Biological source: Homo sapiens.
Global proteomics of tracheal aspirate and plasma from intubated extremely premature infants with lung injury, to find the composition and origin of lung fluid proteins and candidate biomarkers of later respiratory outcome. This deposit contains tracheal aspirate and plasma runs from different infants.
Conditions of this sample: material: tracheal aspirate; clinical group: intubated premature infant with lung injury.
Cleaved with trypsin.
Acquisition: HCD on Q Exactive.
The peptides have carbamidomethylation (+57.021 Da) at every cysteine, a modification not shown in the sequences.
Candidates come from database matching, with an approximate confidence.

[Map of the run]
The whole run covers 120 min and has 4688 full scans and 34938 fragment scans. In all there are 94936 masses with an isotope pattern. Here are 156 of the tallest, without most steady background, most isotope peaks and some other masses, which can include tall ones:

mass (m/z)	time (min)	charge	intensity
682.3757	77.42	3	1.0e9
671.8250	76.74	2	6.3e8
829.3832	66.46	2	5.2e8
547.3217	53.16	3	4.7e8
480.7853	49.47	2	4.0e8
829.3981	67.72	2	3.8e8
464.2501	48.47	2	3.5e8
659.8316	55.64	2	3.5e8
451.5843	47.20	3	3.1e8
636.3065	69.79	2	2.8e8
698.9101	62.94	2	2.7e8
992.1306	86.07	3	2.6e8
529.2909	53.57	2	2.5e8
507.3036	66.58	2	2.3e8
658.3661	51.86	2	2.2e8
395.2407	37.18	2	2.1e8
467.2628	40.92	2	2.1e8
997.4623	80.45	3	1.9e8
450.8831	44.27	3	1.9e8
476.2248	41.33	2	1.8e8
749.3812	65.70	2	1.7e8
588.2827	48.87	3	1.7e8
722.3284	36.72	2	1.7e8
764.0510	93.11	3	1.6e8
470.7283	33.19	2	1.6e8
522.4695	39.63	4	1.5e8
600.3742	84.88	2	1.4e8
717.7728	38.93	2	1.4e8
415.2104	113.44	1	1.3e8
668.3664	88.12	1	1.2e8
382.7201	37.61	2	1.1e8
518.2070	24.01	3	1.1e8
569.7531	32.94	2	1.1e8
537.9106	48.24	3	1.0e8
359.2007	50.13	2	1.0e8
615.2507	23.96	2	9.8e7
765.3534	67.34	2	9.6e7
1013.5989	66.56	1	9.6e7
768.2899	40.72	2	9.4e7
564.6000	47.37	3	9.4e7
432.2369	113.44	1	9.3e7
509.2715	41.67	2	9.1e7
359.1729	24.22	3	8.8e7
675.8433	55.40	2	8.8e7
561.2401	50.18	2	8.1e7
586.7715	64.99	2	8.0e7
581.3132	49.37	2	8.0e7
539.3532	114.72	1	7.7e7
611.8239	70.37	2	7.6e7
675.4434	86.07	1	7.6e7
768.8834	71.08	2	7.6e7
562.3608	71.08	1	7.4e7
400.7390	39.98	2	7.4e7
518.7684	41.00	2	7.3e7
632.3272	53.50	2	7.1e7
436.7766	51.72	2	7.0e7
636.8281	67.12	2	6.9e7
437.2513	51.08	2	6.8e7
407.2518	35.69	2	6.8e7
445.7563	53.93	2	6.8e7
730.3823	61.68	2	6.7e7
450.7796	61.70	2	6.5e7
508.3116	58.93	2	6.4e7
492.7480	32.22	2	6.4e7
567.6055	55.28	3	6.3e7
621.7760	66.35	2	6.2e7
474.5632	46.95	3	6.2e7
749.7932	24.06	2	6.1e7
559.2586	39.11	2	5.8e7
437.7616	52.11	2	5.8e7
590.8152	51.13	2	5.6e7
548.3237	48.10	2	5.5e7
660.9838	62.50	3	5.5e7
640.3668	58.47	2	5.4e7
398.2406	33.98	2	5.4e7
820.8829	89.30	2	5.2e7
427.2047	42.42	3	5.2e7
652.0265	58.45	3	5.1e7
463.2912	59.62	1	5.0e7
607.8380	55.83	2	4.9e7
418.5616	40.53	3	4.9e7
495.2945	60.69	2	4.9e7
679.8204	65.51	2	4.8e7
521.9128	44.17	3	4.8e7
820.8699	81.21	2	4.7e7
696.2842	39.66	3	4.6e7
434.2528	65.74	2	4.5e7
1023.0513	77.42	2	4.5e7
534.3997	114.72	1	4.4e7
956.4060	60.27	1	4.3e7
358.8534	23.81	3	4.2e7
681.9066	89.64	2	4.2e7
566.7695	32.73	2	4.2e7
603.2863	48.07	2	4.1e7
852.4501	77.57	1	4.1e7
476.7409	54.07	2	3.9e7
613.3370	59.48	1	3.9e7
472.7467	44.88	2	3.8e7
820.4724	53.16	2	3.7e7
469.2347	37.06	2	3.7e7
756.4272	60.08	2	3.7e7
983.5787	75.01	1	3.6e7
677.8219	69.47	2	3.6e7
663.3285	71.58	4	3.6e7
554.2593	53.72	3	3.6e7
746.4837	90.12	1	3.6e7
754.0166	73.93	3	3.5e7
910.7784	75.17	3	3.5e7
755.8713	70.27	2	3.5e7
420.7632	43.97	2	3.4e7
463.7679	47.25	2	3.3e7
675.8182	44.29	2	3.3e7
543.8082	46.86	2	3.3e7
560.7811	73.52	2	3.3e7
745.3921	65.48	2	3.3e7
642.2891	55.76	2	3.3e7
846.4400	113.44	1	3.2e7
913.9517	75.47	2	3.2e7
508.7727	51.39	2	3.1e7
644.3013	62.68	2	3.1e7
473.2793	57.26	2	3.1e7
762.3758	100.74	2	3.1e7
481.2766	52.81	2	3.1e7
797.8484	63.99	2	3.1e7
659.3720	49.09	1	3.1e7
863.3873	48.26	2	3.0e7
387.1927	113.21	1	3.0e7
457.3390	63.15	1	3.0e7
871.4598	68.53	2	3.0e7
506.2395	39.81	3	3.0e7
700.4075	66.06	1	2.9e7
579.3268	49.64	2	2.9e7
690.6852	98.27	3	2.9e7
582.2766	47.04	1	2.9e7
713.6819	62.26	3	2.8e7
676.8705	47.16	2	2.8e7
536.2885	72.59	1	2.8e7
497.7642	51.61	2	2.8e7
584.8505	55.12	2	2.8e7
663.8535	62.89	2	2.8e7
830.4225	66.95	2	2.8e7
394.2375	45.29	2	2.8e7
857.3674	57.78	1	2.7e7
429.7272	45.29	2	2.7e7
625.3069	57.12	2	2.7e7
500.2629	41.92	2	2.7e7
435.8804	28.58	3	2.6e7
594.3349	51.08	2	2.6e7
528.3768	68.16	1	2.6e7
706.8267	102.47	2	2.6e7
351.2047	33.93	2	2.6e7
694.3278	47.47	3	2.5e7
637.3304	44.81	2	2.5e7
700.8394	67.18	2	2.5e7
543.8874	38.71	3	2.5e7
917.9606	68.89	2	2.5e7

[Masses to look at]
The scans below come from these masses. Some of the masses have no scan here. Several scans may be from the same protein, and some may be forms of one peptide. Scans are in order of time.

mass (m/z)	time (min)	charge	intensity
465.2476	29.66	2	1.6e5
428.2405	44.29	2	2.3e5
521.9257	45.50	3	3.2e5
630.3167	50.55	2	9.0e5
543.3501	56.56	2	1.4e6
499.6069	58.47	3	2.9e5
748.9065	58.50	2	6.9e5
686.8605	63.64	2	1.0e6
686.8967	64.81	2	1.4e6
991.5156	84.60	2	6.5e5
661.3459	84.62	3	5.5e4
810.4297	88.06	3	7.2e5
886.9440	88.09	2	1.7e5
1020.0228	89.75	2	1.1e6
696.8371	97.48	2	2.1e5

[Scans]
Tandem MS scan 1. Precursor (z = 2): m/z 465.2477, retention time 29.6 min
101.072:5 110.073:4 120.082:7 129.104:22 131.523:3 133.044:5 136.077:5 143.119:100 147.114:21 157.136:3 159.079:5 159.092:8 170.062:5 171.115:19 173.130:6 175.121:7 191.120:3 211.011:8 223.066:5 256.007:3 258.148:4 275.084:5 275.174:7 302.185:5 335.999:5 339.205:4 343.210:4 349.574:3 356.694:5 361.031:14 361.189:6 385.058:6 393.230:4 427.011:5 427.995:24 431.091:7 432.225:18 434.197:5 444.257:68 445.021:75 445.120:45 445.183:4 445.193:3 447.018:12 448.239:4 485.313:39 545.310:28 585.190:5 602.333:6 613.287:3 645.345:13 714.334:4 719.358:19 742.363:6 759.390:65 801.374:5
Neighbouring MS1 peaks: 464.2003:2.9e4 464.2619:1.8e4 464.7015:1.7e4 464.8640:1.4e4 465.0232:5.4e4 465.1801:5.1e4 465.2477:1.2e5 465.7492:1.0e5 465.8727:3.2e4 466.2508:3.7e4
Fragment matches: 147.114 is y1, 275.174 is y2, 485.313 is y4, 645.345 is y5, 759.390 is y6, 171.115 is b2, 445.193 is b4, 129.104 is y1-H2O, 258.148 is y2-NH3, 742.363 is y6-NH3, 143.119 is a2, 339.205 is PIQ internal, 101.072 is Q immonium, 133.044 is C(cam) immonium
Peptide: GINCPIQK - near certain, 99%
From: NPC intracellular cholesterol transporter 2 (NPC2, P61916)

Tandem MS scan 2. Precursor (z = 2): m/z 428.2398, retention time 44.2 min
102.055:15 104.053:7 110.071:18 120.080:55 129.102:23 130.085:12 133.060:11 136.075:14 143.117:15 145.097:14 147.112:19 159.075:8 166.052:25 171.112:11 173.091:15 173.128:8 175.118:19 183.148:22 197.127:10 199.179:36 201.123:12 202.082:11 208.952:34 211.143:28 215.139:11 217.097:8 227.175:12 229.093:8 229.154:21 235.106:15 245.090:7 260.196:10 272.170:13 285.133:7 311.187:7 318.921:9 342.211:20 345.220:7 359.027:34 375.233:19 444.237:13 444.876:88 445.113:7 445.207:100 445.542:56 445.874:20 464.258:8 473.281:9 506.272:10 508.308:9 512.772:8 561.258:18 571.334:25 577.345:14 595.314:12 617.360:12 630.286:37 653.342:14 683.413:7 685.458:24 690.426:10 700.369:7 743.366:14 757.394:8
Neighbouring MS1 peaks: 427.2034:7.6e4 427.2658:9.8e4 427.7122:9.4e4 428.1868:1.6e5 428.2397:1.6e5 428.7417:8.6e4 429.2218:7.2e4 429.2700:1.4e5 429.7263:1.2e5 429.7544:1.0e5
Fragment matches: 166.052 is y1, 171.112 is b2, 464.258 is b5, 577.345 is b6, 690.426 is b7, 102.055 is y1-CH4SO, 215.139 is y2-CH4SO, 143.117 is a2, 104.053 is M immonium, 110.071 is H immonium
Peptide: AVVHGILM(ox) - toss-up, 40%
From: NPC intracellular cholesterol transporter 2 (NPC2, P61916), if the peptide is right

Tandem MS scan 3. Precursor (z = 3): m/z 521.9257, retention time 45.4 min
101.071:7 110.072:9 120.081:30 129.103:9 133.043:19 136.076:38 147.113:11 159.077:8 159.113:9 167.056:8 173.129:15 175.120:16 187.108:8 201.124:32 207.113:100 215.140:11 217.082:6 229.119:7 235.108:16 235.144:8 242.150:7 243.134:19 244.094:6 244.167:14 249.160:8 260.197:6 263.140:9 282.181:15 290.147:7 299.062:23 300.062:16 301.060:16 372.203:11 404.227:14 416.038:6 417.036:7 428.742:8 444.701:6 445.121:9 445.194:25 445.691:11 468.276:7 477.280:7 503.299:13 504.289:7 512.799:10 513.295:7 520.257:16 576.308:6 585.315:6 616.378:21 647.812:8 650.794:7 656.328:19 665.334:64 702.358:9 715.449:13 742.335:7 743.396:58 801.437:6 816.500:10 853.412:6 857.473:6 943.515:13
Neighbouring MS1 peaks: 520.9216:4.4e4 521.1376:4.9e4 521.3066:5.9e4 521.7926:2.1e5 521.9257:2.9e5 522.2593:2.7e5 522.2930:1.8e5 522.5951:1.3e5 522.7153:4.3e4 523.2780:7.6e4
Fragment matches: 175.120 is y1, 404.227 is y3, 503.299 is y4, 616.378 is y5, 715.449 is y6, 816.500 is y7, 477.280 is y8^2, 585.315 is y10^2, 665.334 is y11^2, 235.108 is b2, 468.276 is y8-H2O^2, 576.308 is y10-H2O^2, 656.328 is y11-H2O^2, 207.113 is a2, 101.071 is Q immonium, 110.072 is H immonium, 120.081 is F immonium, 133.043 is C(cam) immonium
Peptide: SFCTDHTVLVQTR - near certain, 99%
From: Fibronectin (FN1, P02751)

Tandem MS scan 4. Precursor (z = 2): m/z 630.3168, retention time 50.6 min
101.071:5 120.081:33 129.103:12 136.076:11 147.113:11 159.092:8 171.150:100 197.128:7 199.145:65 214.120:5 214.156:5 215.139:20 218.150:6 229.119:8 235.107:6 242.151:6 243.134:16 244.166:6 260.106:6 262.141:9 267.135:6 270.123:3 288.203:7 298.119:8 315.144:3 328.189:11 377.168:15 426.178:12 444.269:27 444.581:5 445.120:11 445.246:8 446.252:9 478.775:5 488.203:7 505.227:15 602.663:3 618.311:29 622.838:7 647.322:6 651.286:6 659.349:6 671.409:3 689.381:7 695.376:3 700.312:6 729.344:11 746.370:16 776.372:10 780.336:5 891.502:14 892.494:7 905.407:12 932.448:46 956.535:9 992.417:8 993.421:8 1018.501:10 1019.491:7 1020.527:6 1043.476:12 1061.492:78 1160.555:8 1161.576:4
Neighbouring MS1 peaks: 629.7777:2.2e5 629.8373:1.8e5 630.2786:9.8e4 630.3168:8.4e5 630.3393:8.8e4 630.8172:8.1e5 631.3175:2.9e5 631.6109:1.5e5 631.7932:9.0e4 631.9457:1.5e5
Fragment matches: 147.113 is y1, 262.141 is y2, 377.168 is y3, 505.227 is y4, 618.311 is y5, 746.370 is y6, 932.448 is y7, 1061.492 is y8, 1160.555 is y9, 199.145 is b2, 328.189 is b3, 129.103 is y1-H2O, 488.203 is y4-NH3, 729.344 is y6-NH3, 1043.476 is y8-H2O, 171.150 is a2, 214.156 is QL-CO internal, 229.119 is VE internal, 242.151 is QL internal, 315.144 is WQ internal, 101.071 is Q immonium, 159.092 is W immonium
Peptide: VVEWQLQDDK - near certain, 99%
From: NPC intracellular cholesterol transporter 2 (NPC2, P61916)

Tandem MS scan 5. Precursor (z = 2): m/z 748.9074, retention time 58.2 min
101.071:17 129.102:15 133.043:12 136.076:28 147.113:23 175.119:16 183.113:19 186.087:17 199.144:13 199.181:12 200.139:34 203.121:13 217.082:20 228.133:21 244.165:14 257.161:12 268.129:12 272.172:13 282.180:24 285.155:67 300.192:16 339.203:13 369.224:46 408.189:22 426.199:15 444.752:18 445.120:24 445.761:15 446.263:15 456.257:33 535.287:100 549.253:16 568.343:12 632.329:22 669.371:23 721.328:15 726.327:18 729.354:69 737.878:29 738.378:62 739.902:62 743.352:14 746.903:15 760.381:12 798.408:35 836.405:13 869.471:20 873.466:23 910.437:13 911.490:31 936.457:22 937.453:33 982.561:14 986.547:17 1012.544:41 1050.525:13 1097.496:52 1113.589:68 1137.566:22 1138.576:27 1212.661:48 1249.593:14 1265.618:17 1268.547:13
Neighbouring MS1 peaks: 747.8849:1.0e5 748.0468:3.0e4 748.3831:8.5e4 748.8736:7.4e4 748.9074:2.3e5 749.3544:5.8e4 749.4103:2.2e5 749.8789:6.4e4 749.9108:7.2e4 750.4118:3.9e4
Fragment matches: 175.119 is y1, 272.172 is y2, 369.224 is y3, 456.257 is y4, 669.371 is y6, 798.408 is y7, 911.490 is y8, 1012.544 is y9, 1113.589 is y10, 1212.661 is y11, 186.087 is b2, 285.155 is b3, 268.129 is b3-NH3, 101.071 is a1, 257.161 is a3, 739.902 is prec-H2O^2, 282.180 is VVT-H2O internal, 300.192 is VVT internal
Peptide: QGVVTTLENVSPPR - near certain, 99%
From: Fibronectin (FN1, P02751)

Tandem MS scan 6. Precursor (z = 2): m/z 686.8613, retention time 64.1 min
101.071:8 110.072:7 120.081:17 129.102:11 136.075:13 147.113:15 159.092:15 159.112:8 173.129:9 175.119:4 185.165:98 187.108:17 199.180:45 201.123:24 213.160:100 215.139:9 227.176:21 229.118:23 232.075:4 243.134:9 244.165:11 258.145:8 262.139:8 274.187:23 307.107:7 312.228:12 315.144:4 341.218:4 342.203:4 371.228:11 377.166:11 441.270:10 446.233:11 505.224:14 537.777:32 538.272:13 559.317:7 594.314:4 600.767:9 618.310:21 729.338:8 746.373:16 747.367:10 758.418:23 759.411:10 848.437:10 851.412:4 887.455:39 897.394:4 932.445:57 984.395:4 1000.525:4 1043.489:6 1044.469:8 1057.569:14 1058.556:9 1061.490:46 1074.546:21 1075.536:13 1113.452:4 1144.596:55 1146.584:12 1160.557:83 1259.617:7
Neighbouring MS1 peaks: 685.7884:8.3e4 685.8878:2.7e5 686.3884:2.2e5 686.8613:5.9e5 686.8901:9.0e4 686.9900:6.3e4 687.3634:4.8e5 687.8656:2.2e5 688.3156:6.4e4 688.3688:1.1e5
Against scan 4, this peptide measures about 113.09 Da heavier. Shared peaks include that scan's y2, y3, y4, y5, y6, y7, y8 and y9. Shifted by that mass: scan 4's b2 to 312.228 (b3 here), b3 to 441.270 (b4 here).
Fragment matches: 147.113 is y1, 262.139 is y2, 377.166 is y3, 505.224 is y4, 618.310 is y5, 746.373 is y6, 932.445 is y7, 1061.490 is y8, 1160.557 is y9, 1259.617 is y10, 213.160 is b2, 312.228 is b3, 441.270 is b4, 129.102 is y1-H2O, 729.338 is y6-NH3, 1044.469 is y8-NH3, 185.165 is a2, 201.123 is VE-CO internal, 229.118 is VE internal, 315.144 is WQ internal, 101.071 is Q immonium, 159.092 is W immonium
Peptide: LVVEWQLQDDK - near certain, 99%
From: NPC intracellular cholesterol transporter 2 (NPC2, P61916)

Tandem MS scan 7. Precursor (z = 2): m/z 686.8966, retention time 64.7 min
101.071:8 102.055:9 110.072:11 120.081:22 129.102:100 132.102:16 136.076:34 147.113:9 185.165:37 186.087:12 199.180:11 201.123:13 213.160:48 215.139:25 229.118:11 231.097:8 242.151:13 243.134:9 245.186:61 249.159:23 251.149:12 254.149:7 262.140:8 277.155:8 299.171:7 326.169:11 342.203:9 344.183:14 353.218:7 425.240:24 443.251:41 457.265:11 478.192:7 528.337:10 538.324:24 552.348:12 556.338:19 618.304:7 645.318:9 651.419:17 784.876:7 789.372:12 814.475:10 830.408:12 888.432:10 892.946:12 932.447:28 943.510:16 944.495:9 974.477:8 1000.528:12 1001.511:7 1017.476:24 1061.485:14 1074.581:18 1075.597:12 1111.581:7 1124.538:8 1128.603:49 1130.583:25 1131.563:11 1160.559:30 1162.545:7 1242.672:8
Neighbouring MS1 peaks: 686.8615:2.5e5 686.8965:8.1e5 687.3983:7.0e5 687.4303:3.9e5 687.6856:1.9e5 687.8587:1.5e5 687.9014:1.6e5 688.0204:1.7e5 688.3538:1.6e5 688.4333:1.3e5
Fragment matches: 132.102 is y1, 245.186 is y2, 1074.581 is y10, 552.348 is b6, 651.419 is b7, 814.475 is b8, 943.510 is b9, 1128.603 is b11, 1111.581 is b11-NH3, 254.149 is PGV internal, 299.171 is GQL internal, 353.218 is PGVV internal, 478.192 is YEGQ internal, 645.318 is PGVVYE internal, 101.071 is Q immonium, 102.055 is E immonium, 136.076 is Y immonium
Peptide: GLKPGVVYEGQLI - near certain, 99%
From: Fibronectin (FN1, P02751)

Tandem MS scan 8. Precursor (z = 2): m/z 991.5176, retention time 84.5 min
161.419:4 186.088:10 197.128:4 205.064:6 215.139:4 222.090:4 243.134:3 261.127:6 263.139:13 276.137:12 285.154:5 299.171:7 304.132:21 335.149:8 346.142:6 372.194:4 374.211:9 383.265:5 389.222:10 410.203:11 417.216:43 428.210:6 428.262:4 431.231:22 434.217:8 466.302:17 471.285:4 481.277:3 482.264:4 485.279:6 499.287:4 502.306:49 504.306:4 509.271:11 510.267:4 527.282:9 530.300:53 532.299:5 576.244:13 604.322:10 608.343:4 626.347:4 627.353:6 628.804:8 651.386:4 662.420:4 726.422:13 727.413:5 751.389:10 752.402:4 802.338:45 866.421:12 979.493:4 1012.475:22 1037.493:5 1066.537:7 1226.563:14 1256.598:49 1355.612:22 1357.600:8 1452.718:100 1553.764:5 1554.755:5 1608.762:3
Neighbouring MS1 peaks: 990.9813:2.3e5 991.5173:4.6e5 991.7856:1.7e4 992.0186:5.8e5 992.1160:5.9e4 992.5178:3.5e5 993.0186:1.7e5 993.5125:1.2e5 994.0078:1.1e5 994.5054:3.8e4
Fragment matches: 576.244 is y5, 802.338 is y7, 1012.475 is y9, 1256.598 is y11, 628.804 is y11^2, 1452.718 is y13, 374.211 is b3, 431.231 is b4, 530.300 is b5, 627.353 is b6, 726.422 is b7, 466.302 is b5-CH4SO, 662.420 is b7-CH4SO, 502.306 is a5, 197.128 is VP internal, 205.064 is M(ox)G internal, 261.127 is LM(ox) internal, 304.132 is M(ox)GV internal, 417.216 is LM(ox)GV internal, 651.386 is PVPFPI internal
Peptide: ILM(ox)GVPVPFPIPEPDGCK - very likely, 90%
From: NPC intracellular cholesterol transporter 2 (NPC2, P61916)

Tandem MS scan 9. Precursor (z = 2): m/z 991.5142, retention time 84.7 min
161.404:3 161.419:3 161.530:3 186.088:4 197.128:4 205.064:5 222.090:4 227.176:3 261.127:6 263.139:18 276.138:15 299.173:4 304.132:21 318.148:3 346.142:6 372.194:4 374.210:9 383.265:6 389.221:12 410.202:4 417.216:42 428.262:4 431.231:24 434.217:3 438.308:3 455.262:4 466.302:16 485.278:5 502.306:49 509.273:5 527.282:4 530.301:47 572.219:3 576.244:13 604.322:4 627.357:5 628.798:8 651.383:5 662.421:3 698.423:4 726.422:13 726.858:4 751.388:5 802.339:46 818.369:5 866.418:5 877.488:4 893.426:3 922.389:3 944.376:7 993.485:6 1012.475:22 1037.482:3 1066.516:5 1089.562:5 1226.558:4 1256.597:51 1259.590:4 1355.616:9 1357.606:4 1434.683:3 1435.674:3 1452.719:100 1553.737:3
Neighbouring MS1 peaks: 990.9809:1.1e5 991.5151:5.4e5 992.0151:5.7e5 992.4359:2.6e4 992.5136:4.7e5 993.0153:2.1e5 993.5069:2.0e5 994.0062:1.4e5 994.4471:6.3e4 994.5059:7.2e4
The same precursor as scan 8 and at about the same time. The peaks in common include scan 8's b6, b7, y5, y7, y9, y11, y11^2 and y13.
Fragment matches: 576.244 is y5, 802.339 is y7, 1012.475 is y9, 1256.597 is y11, 628.798 is y11^2, 1452.719 is y13, 726.858 is y13^2, 227.176 is b2, 374.210 is b3, 431.231 is b4, 530.301 is b5, 627.357 is b6, 726.422 is b7, 466.302 is b5-CH4SO, 662.421 is b7-CH4SO, 502.306 is a5, 698.423 is a7, 197.128 is VP internal, 205.064 is M(ox)G internal, 261.127 is LM(ox) internal, 304.132 is M(ox)GV internal, 318.148 is LM(ox)G internal, 417.216 is LM(ox)GV internal, 455.262 is PFPI internal, 651.383 is PVPFPI internal
Peptide: ILM(ox)GVPVPFPIPEPDGCK - near certain, 99%
From: NPC intracellular cholesterol transporter 2 (NPC2, P61916)

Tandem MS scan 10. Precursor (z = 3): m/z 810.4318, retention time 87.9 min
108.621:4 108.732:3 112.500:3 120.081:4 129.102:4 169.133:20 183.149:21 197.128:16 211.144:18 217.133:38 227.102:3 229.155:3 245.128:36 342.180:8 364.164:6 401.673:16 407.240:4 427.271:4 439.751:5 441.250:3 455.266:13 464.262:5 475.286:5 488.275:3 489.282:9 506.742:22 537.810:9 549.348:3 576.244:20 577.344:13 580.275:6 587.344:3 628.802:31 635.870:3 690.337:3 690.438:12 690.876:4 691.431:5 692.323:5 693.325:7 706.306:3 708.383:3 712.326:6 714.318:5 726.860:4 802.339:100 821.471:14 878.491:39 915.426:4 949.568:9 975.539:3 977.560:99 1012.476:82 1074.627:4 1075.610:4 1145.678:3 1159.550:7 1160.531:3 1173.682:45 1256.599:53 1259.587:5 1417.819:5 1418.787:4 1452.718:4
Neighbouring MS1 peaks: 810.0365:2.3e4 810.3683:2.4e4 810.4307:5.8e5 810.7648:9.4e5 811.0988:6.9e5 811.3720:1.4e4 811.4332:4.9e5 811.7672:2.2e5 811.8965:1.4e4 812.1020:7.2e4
Relative to scan 8, the neutral mass is about 447.25 Da heavier. Shared peaks include that scan's y5, y7, y9, y11, y11^2 and y13. Moved by the same mass: that scan's b3 to 821.471 (b8 here), b4 to 878.491 (b9 here), b5 to 977.560 (b10 here), b7 to 1173.682 (b12 here).
Fragment matches: 364.164 is y3, 576.244 is y5, 802.339 is y7, 401.673 is y7^2, 915.426 is y8, 1012.476 is y9, 506.742 is y9^2, 1159.550 is y10, 580.275 is y10^2, 1256.599 is y11, 628.802 is y11^2, 1452.718 is y13, 726.860 is y13^2, 407.240 is b4, 464.262 is b5, 577.344 is b6, 821.471 is b8, 878.491 is b9, 439.751 is b9^2, 977.560 is b10, 489.282 is b10^2, 537.810 is b11^2, 1173.682 is b12, 587.344 is b12^2, 635.870 is b13^2, 129.102 is y1-H2O, 549.348 is a6, 949.568 is a10, 1145.678 is a12, 169.133 is VP-CO internal, 183.149 is PI-CO internal, 197.128 is VP internal, 211.144 is PI internal, 217.133 is PF-CO internal, 227.102 is PE internal, 245.128 is PF internal, 342.180 is PFP internal, 441.250 is PVPF internal, 455.266 is PFPI internal, 120.081 is F immonium
Peptide: AVVHGILMGVPVPFPIPEPDGCK - near certain, 99%
From: NPC intracellular cholesterol transporter 2 (NPC2, P61916)

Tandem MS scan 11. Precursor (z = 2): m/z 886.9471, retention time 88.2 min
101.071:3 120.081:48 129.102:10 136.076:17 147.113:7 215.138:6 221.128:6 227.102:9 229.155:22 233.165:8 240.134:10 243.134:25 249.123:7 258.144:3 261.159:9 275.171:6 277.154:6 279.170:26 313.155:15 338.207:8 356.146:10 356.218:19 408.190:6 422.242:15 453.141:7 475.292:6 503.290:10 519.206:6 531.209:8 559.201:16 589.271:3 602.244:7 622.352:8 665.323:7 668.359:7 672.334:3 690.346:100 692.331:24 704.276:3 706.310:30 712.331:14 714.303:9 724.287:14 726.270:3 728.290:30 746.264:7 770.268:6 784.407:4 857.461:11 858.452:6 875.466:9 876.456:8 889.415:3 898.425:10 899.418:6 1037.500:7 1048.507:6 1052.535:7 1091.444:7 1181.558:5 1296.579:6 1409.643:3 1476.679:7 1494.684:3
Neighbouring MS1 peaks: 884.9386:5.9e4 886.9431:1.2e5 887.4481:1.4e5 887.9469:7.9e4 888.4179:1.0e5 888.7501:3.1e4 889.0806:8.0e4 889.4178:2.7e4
Fragment matches: 279.170 is y2, 672.334 is y5, 898.425 is y7, 258.144 is b2, 665.323 is b5, 875.466 is b7, 261.159 is y2-H2O, 240.134 is b2-H2O, 857.461 is b7-H2O, 858.452 is b7-NH3, 1476.679 is b12-H2O, 356.146 is PEE internal, 408.190 is PYF internal, 519.206 is PEEY internal, 120.081 is F immonium, 136.076 is Y immonium
Peptide: EKPYFPIPEEYTFI - likely, 70%
From: Heterogeneous nuclear ribonucleoprotein U (HNRNPU, Q00839), if the peptide is right

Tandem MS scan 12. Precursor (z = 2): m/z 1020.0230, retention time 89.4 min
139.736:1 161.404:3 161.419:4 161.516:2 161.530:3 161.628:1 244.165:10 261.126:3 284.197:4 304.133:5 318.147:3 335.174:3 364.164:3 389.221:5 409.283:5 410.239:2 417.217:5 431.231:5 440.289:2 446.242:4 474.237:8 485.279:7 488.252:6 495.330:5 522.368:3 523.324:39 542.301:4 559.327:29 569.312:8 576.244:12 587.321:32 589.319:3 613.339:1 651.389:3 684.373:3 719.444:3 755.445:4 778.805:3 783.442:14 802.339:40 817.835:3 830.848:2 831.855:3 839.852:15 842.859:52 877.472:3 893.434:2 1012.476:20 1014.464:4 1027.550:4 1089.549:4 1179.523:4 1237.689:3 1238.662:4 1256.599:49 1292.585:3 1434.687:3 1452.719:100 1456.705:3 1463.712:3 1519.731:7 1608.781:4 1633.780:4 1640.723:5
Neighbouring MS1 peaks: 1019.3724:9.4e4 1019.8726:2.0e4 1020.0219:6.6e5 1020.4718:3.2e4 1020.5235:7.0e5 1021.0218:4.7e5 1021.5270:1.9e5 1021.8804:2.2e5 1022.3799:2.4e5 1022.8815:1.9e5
Compared with scan 8, the neutral mass is about 57.01 Da heavier. Shared peaks include that scan's y5, y7, y9, y11 and y13. Moved by the same mass: scan 8's b3 to 431.231 (b4 here), b4 to 488.252 (b5 here), b5 to 587.321 (b6 here), b6 to 684.373 (b7 here), b7 to 783.442 (b8 here).
Fragment matches: 364.164 is y3, 576.244 is y5, 802.339 is y7, 1012.476 is y9, 1256.599 is y11, 1452.719 is y13, 284.197 is b3, 431.231 is b4, 488.252 is b5, 587.321 is b6, 684.373 is b7, 783.442 is b8, 1237.689 is b12, 523.324 is b6-CH4SO, 569.312 is b6-H2O, 719.444 is b8-CH4SO, 559.327 is a6, 755.445 is a8, 261.126 is LM(ox) internal, 304.133 is M(ox)GV internal, 318.147 is LM(ox)G internal, 417.217 is LM(ox)GV internal, 651.389 is PVPFPI internal
Peptide: GILM(ox)GVPVPFPIPEPDGCK - near certain, 99%
From: NPC intracellular cholesterol transporter 2 (NPC2, P61916)

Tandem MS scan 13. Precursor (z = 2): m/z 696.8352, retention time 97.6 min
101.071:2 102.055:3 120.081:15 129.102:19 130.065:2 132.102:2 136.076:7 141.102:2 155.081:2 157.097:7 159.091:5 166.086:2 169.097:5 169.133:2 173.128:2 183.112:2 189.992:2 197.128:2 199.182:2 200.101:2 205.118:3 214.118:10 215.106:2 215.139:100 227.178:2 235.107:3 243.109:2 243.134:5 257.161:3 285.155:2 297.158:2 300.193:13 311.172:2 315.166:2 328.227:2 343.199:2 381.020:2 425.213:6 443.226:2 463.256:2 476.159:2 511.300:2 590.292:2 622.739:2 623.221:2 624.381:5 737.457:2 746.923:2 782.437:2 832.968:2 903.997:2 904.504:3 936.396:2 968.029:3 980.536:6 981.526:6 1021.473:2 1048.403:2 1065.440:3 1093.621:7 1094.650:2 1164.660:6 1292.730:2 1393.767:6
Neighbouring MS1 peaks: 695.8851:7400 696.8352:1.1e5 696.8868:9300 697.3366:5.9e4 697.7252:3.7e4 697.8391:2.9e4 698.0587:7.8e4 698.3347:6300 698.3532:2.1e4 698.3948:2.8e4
Fragment matches: 215.139 is y2, 328.227 is y3, 243.109 is b2, 443.226 is b4, 590.292 is b5, 936.396 is b7, 1065.440 is b8, 197.128 is y2-H2O, 425.213 is b4-H2O, 1048.403 is b8-NH3, 243.134 is EI internal, 476.159 is CWE internal, 101.071 is Q immonium, 102.055 is E immonium, 120.081 is F immonium, 159.091 is W immonium
Peptide: NQSLFCWEIPV - near certain, 99%
From: NPC intracellular cholesterol transporter 2 (NPC2, P61916)

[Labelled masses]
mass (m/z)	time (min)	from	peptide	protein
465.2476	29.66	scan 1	GINCPIQK	NPC2
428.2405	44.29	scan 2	AVVHGILM(ox) (only a guess)	NPC2, if the peptide is right
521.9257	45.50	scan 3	SFCTDHTVLVQTR	FN1
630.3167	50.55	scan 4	VVEWQLQDDK	NPC2
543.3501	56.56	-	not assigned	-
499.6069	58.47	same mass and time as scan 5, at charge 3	QGVVTTLENVSPPR	FN1
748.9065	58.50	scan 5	QGVVTTLENVSPPR	FN1
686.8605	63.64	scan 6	LVVEWQLQDDK	NPC2
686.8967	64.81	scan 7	GLKPGVVYEGQLI	FN1
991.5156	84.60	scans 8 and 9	ILM(ox)GVPVPFPIPEPDGCK	NPC2
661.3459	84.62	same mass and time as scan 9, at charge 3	ILM(ox)GVPVPFPIPEPDGCK	NPC2
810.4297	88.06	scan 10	AVVHGILMGVPVPFPIPEPDGCK	NPC2
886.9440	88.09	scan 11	EKPYFPIPEEYTFI (uncertain)	HNRNPU, if the peptide is right
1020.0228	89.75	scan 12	GILM(ox)GVPVPFPIPEPDGCK	NPC2
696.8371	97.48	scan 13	NQSLFCWEIPV	NPC2

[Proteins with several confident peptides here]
- Scans 1, 4, 6, 8, 9, 10, 12 and 13: 7 peptides of NPC intracellular cholesterol transporter 2 (NPC2, P61916). These scans cover residues 72-94, 96-103 and 124-145 of its 151 residues. Scan 2 may belong here too.
- Scans 3, 5 and 7: 3 peptides of Fibronectin (FN1, P02751). These scans cover residues 399-411, 670-682 and 1896-1909 of its 2477 residues.